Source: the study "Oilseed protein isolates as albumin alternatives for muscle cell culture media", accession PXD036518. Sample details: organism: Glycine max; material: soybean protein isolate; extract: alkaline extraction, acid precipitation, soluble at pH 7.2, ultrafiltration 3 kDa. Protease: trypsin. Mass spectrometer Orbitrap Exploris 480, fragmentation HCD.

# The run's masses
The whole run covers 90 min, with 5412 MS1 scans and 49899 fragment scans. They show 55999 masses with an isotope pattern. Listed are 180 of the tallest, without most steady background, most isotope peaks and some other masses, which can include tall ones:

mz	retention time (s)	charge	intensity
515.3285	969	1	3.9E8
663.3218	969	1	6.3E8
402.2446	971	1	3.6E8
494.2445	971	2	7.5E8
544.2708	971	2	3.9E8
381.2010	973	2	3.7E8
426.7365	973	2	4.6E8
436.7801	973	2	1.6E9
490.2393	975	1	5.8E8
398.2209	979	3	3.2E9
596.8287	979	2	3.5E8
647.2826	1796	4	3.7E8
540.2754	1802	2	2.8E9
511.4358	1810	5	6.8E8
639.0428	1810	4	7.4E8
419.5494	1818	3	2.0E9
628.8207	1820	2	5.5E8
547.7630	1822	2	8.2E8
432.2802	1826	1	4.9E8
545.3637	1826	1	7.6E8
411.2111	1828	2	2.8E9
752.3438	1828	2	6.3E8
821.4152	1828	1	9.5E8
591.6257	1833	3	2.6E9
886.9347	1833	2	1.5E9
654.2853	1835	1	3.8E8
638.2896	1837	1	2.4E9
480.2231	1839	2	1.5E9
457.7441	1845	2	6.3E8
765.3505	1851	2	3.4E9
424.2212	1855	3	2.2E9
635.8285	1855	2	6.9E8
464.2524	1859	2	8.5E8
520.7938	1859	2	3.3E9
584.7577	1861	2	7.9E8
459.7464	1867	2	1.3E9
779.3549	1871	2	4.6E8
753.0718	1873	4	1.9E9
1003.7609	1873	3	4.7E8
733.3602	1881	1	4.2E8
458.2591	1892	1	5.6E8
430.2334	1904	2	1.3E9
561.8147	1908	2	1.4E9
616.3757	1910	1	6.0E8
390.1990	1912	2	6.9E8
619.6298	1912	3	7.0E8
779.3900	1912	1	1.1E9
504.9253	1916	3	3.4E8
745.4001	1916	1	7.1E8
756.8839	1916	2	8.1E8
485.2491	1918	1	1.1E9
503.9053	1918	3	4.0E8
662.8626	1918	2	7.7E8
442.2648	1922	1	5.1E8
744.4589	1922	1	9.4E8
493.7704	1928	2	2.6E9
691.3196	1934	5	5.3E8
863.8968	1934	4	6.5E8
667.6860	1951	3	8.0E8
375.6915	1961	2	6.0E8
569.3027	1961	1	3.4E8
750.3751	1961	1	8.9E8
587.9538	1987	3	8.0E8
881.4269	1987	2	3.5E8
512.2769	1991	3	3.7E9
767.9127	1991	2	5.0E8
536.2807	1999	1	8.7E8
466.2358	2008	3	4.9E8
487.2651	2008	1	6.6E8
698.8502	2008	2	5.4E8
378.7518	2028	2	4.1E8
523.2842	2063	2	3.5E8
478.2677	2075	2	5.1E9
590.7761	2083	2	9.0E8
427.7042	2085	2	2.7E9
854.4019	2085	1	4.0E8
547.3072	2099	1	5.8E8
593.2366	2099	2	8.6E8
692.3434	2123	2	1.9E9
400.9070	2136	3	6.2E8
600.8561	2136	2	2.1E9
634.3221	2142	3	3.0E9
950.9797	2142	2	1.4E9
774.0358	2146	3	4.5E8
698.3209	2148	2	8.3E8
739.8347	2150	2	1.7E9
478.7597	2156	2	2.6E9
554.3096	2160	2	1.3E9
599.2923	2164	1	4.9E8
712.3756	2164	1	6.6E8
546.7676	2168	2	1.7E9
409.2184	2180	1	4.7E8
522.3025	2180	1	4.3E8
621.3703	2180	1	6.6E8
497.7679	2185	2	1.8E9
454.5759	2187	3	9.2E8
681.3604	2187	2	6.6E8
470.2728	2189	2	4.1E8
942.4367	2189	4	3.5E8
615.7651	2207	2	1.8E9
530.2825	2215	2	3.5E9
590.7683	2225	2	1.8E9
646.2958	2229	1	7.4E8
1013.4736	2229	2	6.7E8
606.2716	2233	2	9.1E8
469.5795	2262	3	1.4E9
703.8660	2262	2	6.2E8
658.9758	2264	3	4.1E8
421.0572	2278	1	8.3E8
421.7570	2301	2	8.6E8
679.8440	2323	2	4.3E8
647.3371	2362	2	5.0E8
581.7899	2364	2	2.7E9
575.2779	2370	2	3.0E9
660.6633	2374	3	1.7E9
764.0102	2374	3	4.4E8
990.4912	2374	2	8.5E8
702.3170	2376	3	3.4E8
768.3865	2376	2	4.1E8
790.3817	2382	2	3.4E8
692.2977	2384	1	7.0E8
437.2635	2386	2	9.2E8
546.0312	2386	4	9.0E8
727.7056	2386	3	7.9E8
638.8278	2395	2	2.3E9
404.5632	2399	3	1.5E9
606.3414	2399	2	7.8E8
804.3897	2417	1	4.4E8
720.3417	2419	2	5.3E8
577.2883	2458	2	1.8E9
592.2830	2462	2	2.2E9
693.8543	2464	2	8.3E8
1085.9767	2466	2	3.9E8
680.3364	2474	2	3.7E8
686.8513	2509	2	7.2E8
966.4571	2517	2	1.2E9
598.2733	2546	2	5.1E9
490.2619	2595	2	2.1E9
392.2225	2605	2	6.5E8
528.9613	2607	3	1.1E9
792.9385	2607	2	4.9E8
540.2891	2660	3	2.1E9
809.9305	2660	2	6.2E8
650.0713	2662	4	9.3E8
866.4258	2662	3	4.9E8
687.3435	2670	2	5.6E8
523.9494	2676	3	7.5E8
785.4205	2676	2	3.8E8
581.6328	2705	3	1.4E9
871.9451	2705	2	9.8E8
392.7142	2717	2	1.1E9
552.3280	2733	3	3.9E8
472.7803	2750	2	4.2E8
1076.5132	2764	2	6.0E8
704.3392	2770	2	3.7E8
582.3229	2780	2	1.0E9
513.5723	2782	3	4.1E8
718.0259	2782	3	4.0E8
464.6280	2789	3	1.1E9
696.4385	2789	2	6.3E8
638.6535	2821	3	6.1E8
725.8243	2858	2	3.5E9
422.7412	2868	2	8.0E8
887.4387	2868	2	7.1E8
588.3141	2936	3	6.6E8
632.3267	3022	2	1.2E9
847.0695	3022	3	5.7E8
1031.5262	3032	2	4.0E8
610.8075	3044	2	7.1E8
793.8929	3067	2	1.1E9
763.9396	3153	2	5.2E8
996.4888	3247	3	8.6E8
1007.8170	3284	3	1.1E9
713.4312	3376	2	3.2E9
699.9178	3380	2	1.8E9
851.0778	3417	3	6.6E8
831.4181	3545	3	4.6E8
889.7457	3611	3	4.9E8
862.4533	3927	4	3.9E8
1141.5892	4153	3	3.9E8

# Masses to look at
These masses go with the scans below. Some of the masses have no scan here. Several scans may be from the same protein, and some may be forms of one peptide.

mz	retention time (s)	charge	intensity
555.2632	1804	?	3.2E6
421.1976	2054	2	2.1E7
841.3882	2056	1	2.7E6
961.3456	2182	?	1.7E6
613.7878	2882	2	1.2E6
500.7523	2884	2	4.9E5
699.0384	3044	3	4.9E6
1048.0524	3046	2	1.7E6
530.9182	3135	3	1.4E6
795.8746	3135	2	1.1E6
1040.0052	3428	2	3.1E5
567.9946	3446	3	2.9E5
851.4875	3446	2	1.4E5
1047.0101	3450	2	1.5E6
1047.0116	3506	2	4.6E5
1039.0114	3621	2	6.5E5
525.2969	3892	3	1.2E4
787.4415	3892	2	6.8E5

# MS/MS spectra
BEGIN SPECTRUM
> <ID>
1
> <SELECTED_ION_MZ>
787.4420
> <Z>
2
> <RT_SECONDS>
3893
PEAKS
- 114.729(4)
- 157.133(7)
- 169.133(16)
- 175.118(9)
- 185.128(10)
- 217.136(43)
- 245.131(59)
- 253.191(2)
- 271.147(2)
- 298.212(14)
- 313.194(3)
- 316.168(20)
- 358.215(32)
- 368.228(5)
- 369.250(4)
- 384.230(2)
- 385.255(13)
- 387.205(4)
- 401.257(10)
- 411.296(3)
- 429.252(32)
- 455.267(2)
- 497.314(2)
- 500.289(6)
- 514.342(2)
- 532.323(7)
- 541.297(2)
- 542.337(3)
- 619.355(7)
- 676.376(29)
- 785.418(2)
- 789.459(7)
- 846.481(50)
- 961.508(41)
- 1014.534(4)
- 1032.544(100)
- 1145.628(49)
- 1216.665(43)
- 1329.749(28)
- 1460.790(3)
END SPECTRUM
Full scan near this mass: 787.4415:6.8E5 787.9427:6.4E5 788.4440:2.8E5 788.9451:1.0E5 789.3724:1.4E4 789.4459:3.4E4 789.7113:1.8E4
Candidate: IMLAIADGLGSFPIR 99%
What each peak is: internal LA-CO 157.133; y1 175.118; internal LA 185.128; a2 217.136; b2 245.131; internal LAI 298.212; internal MLA 316.168; b3 358.215; y3-NH3 368.228; internal LAIA 369.250; y3 385.255; a4 401.257; b4 429.252; a5 514.342; y4 532.323; b5 542.337; y5 619.355; y6 676.376; b8 785.418; y7 789.459; y8 846.481; y9 961.508; y10-H2O 1014.534; y10 1032.544; y11 1145.628; y12 1216.665; y13 1329.749; y14 1460.790

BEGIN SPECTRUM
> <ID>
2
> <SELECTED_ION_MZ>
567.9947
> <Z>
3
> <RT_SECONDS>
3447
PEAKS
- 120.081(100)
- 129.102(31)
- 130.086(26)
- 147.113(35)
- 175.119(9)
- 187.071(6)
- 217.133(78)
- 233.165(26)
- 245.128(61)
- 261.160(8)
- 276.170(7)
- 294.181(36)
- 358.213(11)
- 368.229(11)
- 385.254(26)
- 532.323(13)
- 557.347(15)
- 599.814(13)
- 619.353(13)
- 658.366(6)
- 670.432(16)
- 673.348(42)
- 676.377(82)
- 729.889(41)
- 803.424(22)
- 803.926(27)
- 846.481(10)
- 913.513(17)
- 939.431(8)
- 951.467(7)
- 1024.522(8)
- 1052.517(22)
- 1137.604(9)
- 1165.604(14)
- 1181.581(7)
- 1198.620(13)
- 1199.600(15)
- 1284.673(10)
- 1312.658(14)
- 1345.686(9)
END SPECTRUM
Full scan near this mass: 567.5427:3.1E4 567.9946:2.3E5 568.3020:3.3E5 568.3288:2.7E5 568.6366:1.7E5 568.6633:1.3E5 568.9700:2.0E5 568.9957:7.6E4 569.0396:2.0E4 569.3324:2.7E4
Relative to scan 1, the neutral mass is about 128.09 Da heavier. Shared peaks include that scan's y1, y3, y4, y5, y6 and y8. Shifted by that mass: scan 1's b4 to 557.347 (b5 here), b5 to 670.432 (b6 here), b8 to 913.513 (b9 here).
Candidate: KIMLAIADGLGSFPIR 99%
What each peak is: Imm-F 120.081; y1 175.119; internal IML 358.213; y3-NH3 368.229; y3 385.254; y4 532.323; b5 557.347; y5 619.353; y6-H2O 658.366; b6 670.432; y6 676.377; y8 846.481; b9 913.513

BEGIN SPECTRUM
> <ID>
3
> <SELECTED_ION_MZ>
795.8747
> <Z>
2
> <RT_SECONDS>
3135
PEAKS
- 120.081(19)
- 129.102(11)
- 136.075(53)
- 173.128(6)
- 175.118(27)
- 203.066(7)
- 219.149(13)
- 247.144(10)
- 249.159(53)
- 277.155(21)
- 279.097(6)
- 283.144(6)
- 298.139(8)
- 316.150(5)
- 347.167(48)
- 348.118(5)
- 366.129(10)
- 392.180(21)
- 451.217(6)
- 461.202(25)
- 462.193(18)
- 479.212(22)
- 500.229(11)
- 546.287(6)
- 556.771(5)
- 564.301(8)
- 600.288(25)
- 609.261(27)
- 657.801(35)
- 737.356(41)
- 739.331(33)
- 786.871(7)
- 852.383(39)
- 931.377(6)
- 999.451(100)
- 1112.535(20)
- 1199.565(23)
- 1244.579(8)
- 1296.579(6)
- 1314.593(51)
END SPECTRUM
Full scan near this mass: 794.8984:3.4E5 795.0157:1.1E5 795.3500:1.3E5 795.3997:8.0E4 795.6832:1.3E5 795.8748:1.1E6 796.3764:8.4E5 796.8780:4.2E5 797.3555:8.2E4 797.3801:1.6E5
Candidate: LYDSIFDKFDGDR 99%
What each peak is: Imm-F 120.081; Imm-Y 136.075; y1 175.118; internal DS 203.066; a2 249.159; b2 277.155; internal YD 279.097; internal DSI-H2O 298.139; internal DSI 316.150; y3 347.167; internal YDS-H2O 348.118; internal YDS 366.129; b3 392.180; a4 451.217; b4-H2O 461.202; y4 462.193; b4 479.212; y8(2+) 500.229; y9(2+) 556.771; y10(2+) 600.288; y5 609.261; y11(2+) 657.801; y6 737.356; y12(2+) 739.331; parent-H2O(2+) 786.871; y7 852.383; y8 999.451; y9 1112.535; y10 1199.565; b10 1244.579; y11-H2O 1296.579; y11 1314.593

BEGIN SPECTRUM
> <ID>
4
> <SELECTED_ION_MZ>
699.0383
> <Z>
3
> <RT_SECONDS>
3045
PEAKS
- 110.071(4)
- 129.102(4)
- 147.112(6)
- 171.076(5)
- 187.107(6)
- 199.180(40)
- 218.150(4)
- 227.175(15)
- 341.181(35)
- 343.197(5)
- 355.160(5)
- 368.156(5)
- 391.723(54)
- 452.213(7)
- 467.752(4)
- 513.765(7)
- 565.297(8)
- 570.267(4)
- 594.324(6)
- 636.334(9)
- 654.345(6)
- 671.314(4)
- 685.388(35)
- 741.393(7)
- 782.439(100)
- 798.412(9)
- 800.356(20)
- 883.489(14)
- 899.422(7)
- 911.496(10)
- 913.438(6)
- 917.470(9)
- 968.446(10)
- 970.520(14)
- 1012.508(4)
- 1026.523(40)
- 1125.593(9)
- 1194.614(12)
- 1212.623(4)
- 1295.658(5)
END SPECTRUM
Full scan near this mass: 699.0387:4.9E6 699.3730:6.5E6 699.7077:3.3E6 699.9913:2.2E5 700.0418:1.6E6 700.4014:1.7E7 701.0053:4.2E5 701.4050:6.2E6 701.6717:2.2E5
Candidate: LIETHFGIDVSTPPEQLAK 99%
What each peak is: Imm-H 110.071; y1-H2O 129.102; y1 147.112; internal VS 187.107; a2 199.180; y2 218.150; b2 227.175; y6(2+) 343.197; internal PEQ 355.160; internal ETH 368.156; y7(2+) 391.723; internal PPEQ 452.213; b9(2+) 513.765; internal PPEQL 565.297; b5 594.324; internal PPEQLA 636.334; y6 685.388; b6 741.393; y7 782.439; b7 798.412; y8 883.489; b8 911.496; y9 970.520; b9 1026.523; b10 1125.593; b11-H2O 1194.614; b11 1212.623; b12-H2O 1295.658

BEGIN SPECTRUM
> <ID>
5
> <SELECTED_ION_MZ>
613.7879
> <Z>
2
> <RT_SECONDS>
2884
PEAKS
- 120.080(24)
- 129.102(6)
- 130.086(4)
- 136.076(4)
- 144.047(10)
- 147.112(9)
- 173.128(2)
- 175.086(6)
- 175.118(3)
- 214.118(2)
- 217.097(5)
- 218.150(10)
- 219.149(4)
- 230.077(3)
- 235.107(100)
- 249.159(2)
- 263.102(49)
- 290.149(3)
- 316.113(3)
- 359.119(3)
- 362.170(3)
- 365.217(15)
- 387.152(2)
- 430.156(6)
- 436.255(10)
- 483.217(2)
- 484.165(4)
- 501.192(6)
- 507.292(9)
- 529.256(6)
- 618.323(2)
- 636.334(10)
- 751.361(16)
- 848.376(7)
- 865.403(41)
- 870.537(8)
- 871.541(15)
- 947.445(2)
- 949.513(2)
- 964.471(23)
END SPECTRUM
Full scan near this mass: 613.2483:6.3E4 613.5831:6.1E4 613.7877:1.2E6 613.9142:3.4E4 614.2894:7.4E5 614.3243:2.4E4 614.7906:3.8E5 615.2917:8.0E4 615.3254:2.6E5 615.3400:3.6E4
Candidate: DFVNDEAAFAK 99%
What each peak is: Imm-F 120.080; y1-H2O 129.102; y1-NH3 130.086; y1 147.112; internal VN 214.118; y2 218.150; internal ND 230.077; a2 235.107; b2 263.102; internal AAF 290.149; internal DEA 316.113; internal NDE 359.119; b3 362.170; y3 365.217; internal DEAA 387.152; internal NDEA 430.156; y4 436.255; y5 507.292; y6-H2O 618.323; y6 636.334; y7 751.361; y8-NH3 848.376; y8 865.403; y9-NH3 947.445; y9 964.471

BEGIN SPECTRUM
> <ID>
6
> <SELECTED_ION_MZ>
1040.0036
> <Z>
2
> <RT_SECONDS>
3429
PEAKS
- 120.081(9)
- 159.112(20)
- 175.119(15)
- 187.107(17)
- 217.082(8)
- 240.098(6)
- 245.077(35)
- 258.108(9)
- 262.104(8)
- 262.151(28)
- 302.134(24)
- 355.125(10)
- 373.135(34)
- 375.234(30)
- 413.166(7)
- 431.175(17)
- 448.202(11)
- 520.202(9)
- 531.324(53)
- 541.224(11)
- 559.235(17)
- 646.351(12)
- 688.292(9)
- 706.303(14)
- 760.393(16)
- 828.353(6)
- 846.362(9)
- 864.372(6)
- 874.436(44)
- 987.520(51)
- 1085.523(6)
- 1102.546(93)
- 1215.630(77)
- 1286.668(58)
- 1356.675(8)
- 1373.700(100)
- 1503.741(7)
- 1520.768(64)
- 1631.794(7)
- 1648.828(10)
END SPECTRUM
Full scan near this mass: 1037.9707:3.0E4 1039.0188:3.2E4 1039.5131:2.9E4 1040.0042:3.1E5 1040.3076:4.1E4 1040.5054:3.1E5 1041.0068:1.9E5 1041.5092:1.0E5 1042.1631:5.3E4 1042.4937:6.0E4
Candidate: SVDEQFSALDLNNDGVLSR 99%
What each peak is: Imm-F 120.081; a2 159.112; y1 175.119; b2 187.107; internal DE-CO 217.082; internal EQ-H2O 240.098; internal DE 245.077; internal EQ 258.108; y2 262.151; b3 302.134; internal DEQ-H2O 355.125; internal DEQ 373.135; y3 375.234; b4-H2O 413.166; b4 431.175; internal DEQF 520.202; y5 531.324; b5-H2O 541.224; b5 559.235; y6 646.351; b6-H2O 688.292; b6 706.303; y7 760.393; b8-H2O 846.362; b8 864.372; y8 874.436; y9 987.520; y10-NH3 1085.523; y10 1102.546; y11 1215.630; y12 1286.668; y13-NH3 1356.675; y13 1373.700; y14-NH3 1503.741; y14 1520.768; y15-NH3 1631.794; y15 1648.828

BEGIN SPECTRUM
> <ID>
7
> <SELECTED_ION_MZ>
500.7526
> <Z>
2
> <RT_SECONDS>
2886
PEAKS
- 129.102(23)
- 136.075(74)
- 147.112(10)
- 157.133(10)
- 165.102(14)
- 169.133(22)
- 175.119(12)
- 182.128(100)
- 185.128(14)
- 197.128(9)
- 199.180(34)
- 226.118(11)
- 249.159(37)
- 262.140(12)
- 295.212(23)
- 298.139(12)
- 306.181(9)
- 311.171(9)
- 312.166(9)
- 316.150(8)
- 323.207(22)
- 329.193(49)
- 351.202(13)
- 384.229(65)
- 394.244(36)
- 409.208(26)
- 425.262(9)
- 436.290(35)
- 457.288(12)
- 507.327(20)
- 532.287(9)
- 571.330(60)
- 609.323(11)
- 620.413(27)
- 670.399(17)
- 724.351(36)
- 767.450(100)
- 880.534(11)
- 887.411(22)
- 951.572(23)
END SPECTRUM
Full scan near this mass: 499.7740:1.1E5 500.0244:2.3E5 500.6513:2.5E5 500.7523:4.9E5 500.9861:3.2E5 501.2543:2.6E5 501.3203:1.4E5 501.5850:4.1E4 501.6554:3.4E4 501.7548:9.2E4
Against scan 3, the neutral mass is about 590.24 Da lighter. Moved by the same mass: that scan's y6 to 147.112 (y1 here), y7 to 262.140 (y2 here), y8 to 409.208 (y3 here), y10 to 609.323 (y5 here), y11 to 724.351 (y6 here).
Candidate: LYDSIFDK 99%
What each peak is: y1-H2O 129.102; Imm-Y 136.075; y1 147.112; a2 249.159; y2 262.140; internal DSI-H2O 298.139; internal DSI 316.150; y3 409.208; y5 609.323; y6 724.351; y7 887.411

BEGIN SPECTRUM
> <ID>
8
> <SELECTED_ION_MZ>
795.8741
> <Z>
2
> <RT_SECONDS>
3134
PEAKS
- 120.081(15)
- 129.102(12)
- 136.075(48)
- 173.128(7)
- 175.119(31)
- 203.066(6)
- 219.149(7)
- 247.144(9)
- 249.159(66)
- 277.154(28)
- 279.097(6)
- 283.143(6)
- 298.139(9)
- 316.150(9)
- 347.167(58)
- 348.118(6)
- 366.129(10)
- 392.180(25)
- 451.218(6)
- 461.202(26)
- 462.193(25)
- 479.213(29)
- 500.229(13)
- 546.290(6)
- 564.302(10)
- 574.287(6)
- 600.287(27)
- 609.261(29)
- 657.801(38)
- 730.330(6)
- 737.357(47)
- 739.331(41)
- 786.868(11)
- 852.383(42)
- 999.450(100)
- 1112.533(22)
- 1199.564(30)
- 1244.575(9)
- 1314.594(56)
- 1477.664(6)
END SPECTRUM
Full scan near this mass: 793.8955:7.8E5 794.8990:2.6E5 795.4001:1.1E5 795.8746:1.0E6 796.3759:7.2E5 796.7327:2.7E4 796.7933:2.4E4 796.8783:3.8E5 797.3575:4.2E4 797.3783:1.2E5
The same precursor as scan 3 and at about the same time. Shared peaks include that scan's y8, y8(2+), y9, y10, y10(2+), y11, y11(2+) and y12(2+).
Candidate: LYDSIFDKFDGDR 99%
What each peak is: Imm-F 120.081; Imm-Y 136.075; y1 175.119; internal DS 203.066; a2 249.159; b2 277.154; internal YD 279.097; internal DSI-H2O 298.139; internal DSI 316.150; y3 347.167; internal YDS-H2O 348.118; internal YDS 366.129; b3 392.180; a4 451.218; b4-H2O 461.202; y4 462.193; b4 479.213; y8(2+) 500.229; b5-H2O 574.287; y10(2+) 600.287; y5 609.261; y11(2+) 657.801; y12-H2O(2+) 730.330; y6 737.357; y12(2+) 739.331; parent-H2O(2+) 786.868; y7 852.383; y8 999.450; y9 1112.533; y10 1199.564; b10 1244.575; y11 1314.594; y12 1477.664

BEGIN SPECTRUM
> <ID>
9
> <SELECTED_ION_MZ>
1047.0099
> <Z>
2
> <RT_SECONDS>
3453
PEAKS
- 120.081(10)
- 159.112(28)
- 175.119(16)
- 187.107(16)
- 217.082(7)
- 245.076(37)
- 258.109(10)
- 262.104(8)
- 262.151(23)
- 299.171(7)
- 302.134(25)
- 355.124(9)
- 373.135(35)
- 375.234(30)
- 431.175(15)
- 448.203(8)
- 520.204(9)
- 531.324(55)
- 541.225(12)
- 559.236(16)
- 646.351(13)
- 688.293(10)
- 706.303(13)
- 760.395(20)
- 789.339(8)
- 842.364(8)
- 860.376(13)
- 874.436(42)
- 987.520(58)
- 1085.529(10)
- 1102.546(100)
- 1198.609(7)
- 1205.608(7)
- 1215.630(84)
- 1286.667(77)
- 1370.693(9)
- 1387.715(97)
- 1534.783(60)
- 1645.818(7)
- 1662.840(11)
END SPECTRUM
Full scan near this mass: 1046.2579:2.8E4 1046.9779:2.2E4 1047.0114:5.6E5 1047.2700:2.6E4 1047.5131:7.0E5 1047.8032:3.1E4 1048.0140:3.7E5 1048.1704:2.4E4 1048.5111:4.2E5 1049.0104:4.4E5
Candidate: unidentified

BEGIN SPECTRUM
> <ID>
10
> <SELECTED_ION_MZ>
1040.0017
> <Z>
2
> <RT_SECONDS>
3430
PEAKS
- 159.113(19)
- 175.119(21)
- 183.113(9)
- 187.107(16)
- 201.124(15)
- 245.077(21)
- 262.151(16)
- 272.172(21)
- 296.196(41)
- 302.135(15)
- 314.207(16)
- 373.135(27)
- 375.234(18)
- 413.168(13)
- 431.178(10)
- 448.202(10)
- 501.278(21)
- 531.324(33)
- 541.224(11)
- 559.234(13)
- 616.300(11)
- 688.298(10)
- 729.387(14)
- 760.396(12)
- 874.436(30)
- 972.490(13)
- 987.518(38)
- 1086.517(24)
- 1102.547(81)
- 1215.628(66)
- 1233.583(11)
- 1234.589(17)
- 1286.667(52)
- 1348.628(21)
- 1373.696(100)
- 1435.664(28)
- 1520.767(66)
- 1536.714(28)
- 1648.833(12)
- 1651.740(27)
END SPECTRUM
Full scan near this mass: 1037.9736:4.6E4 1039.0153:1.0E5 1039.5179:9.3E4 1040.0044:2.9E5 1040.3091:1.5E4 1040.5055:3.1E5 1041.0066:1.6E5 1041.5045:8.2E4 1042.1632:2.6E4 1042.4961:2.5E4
The same precursor as scan 6 and at about the same time. Recurring here: scan 6's y8, y9, y10, y11, y12, y13, y14 and y15.
Candidate: SVDEQFSALDLNNDGVLSR 99%
What each peak is: a2 159.113; y1 175.119; internal LS-H2O 183.113; b2 187.107; internal LS 201.124; internal DE 245.077; y2 262.151; b3 302.135; internal DEQ 373.135; y3 375.234; b4-H2O 413.168; b4 431.178; y5 531.324; b5-H2O 541.224; b5 559.234; b6-H2O 688.298; y7 760.396; y8 874.436; y9 987.518; y10 1102.547; y11 1215.628; y12 1286.667; y13 1373.696; y14 1520.767; y15 1648.833

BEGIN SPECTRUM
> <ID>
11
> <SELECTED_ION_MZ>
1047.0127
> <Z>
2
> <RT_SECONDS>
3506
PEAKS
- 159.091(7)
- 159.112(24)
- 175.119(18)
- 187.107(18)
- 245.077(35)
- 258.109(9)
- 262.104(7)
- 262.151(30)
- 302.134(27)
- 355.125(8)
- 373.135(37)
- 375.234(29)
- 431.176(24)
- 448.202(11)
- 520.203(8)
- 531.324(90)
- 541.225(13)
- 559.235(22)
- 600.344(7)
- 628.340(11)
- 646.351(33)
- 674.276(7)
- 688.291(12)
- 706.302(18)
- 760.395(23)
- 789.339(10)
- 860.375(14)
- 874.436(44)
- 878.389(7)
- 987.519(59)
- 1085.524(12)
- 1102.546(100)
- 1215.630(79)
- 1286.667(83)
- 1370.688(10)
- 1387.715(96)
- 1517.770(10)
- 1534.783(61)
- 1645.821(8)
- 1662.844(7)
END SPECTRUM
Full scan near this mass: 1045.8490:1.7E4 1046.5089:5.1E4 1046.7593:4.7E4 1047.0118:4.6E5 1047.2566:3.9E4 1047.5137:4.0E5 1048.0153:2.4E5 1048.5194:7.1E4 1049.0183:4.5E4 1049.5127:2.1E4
Candidate: none found

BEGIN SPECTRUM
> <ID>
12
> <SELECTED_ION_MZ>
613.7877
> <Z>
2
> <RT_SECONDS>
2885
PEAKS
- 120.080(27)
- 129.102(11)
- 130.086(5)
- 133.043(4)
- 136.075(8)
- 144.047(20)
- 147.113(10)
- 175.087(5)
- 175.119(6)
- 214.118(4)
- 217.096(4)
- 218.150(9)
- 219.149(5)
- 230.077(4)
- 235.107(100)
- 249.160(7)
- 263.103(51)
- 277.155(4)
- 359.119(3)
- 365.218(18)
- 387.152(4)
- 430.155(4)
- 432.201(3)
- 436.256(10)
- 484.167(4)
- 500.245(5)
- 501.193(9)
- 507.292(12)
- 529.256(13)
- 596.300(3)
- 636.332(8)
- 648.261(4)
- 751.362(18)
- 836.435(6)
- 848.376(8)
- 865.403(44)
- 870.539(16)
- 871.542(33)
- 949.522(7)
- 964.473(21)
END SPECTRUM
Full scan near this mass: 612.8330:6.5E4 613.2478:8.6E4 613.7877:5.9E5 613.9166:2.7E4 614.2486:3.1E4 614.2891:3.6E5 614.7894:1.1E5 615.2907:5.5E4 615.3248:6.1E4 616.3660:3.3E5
Same precursor as scan 5 and at about the same time. Recurring here: scan 5's y2, y3, y4, y5, y6, y7, y8 and y9.
Candidate: DFVNDEAAFAK 99%
What each peak is: Imm-F 120.080; y1-H2O 129.102; y1-NH3 130.086; y1 147.113; internal VN 214.118; y2 218.150; internal ND 230.077; a2 235.107; b2 263.103; internal NDE 359.119; y3 365.218; internal DEAA 387.152; internal NDEA 430.155; y4 436.256; y5 507.292; y6 636.332; y7 751.362; y8-NH3 848.376; y8 865.403; y9 964.473

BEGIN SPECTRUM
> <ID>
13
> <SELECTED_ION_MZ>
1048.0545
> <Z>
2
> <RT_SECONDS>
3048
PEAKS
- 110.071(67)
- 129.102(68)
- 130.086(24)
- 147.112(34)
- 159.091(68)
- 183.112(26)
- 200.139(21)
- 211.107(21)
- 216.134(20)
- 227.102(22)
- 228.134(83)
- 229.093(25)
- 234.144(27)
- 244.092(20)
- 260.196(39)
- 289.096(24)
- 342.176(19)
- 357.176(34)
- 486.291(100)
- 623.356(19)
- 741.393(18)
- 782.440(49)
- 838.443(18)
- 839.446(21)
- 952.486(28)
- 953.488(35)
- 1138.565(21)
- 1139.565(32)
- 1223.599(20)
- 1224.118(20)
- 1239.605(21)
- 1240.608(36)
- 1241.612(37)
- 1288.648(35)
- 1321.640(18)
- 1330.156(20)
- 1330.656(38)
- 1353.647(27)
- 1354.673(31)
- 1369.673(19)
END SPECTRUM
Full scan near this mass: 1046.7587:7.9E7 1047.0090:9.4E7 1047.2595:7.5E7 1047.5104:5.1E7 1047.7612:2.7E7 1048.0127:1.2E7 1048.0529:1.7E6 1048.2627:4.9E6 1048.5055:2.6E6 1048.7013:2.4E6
Same neutral mass as scan 4, at another charge and at about the same time. Shared peaks include that scan's b6, y1 and y7.
Candidate: LIETHFGIDVSTPPEQLAK 60%; else none of these 40%
What each peak is: Imm-H 110.071; y1-H2O 129.102; y1-NH3 130.086; y1 147.112; y2-H2O 200.139; b6 741.393; y7 782.440; y9-NH3 953.488
Likely interfering peptide: LNEC[Carbamidomethyl]QLNNLNALEPDHRVESEGGLIQTWNSQHPELK, charge 4, m/z 1046.51; its peaks: b2 228.134; y2 260.196; b3 357.176; y4 486.291; y5 623.356; y7 838.443; y8 952.486; y9 1138.565; y10 1239.605

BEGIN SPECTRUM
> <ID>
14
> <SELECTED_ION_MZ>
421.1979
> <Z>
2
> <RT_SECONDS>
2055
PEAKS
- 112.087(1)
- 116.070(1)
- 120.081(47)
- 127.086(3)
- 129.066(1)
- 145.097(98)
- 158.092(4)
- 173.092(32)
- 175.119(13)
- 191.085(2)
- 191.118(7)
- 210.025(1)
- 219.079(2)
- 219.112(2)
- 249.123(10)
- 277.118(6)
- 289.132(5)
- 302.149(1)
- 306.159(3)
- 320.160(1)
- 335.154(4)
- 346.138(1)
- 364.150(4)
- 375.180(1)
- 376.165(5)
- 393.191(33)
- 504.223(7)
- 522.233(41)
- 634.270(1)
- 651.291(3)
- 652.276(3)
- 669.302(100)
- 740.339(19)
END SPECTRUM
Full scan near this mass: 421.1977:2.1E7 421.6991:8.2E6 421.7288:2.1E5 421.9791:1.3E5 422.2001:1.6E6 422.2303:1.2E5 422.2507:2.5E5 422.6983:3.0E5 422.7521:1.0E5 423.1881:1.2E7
Candidate: TAFESMR 99%
What each peak is: Imm-R-NH3 112.087; Imm-F 120.081; a2 145.097; y1-NH3 158.092; b2 173.092; y1 175.119; internal SM-CO 191.085; internal AF-CO 191.118; internal SM 219.079; internal AF 219.112; internal FE-CO 249.123; internal FE 277.118; y2-NH3 289.132; b3-H2O 302.149; y2 306.159; b3 320.160; y5(2+) 335.154; internal FES-H2O 346.138; internal FES 364.150; y3-H2O 375.180; y3-NH3 376.165; y3 393.191; y4-H2O 504.223; y4 522.233; y5-H2O 651.291; y5-NH3 652.276; y5 669.302; y6 740.339

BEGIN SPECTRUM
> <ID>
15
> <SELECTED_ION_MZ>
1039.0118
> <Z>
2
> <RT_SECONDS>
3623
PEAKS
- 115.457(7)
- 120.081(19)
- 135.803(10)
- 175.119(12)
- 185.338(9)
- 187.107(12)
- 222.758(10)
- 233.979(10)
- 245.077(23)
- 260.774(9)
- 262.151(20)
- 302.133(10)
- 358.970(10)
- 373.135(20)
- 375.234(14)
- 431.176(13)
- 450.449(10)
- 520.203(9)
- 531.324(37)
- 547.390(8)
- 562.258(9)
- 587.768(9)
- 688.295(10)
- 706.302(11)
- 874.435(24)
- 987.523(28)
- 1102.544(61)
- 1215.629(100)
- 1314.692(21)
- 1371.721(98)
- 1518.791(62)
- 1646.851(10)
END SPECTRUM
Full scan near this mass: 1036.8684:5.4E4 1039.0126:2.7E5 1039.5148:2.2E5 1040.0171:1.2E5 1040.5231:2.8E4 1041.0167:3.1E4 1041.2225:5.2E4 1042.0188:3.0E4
Candidate: SVDEQFGVLDLNNDGVLSR 99%
What each peak is: Imm-F 120.081; y1 175.119; b2 187.107; internal DE 245.077; y2 262.151; b3 302.133; internal DEQ 373.135; y3 375.234; b4 431.176; internal DEQF 520.203; y5 531.324; b6-H2O 688.295; b6 706.302; y8 874.435; y9 987.523; y10 1102.544; y11 1215.629; y12 1314.692; y13 1371.721; y14 1518.791; y15 1646.851

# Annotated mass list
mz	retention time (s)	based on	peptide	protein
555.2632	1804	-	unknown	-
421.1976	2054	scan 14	TAFESMR	EF-hand domain-containing protein (K7L8B5)
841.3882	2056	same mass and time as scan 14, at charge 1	TAFESMR	EF-hand domain-containing protein (K7L8B5)
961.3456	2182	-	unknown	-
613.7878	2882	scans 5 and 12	DFVNDEAAFAK	a variant or close relative of EF-hand domain-containing protein (K7L8B5)
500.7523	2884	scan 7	LYDSIFDK	EF-hand domain-containing protein (K7L8B5)
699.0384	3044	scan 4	LIETHFGIDVSTPPEQLAK	EF-hand domain-containing protein (K7L8B5)
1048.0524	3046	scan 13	LIETHFGIDVSTPPEQLAK (uncertain)	EF-hand domain-containing protein (K7L8B5), if the peptide is right
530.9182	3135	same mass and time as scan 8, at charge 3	LYDSIFDKFDGDR	EF-hand domain-containing protein (K7L8B5)
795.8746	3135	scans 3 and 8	LYDSIFDKFDGDR	EF-hand domain-containing protein (K7L8B5)
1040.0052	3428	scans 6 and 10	SVDEQFSALDLNNDGVLSR	EF-hand domain-containing protein (K7L8B5)
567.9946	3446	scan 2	KIMLAIADGLGSFPIR	EF-hand domain-containing protein (K7L8B5)
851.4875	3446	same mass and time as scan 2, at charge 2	KIMLAIADGLGSFPIR	EF-hand domain-containing protein (K7L8B5)
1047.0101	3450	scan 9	unknown	-
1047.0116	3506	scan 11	unknown	-
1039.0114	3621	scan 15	SVDEQFGVLDLNNDGVLSR	a variant or close relative of EF-hand domain-containing protein (K7L8B5)
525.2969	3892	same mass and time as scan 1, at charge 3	IMLAIADGLGSFPIR	EF-hand domain-containing protein (K7L8B5)
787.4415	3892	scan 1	IMLAIADGLGSFPIR	EF-hand domain-containing protein (K7L8B5)

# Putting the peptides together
- Scans 1, 2, 3, 4, 5, 6, 7, 8, 10, 12, 14 and 15: 9 peptides of EF-hand domain-containing protein (LOC100792416, K7L8B5) or of its close relatives. Scan 13 may belong here too.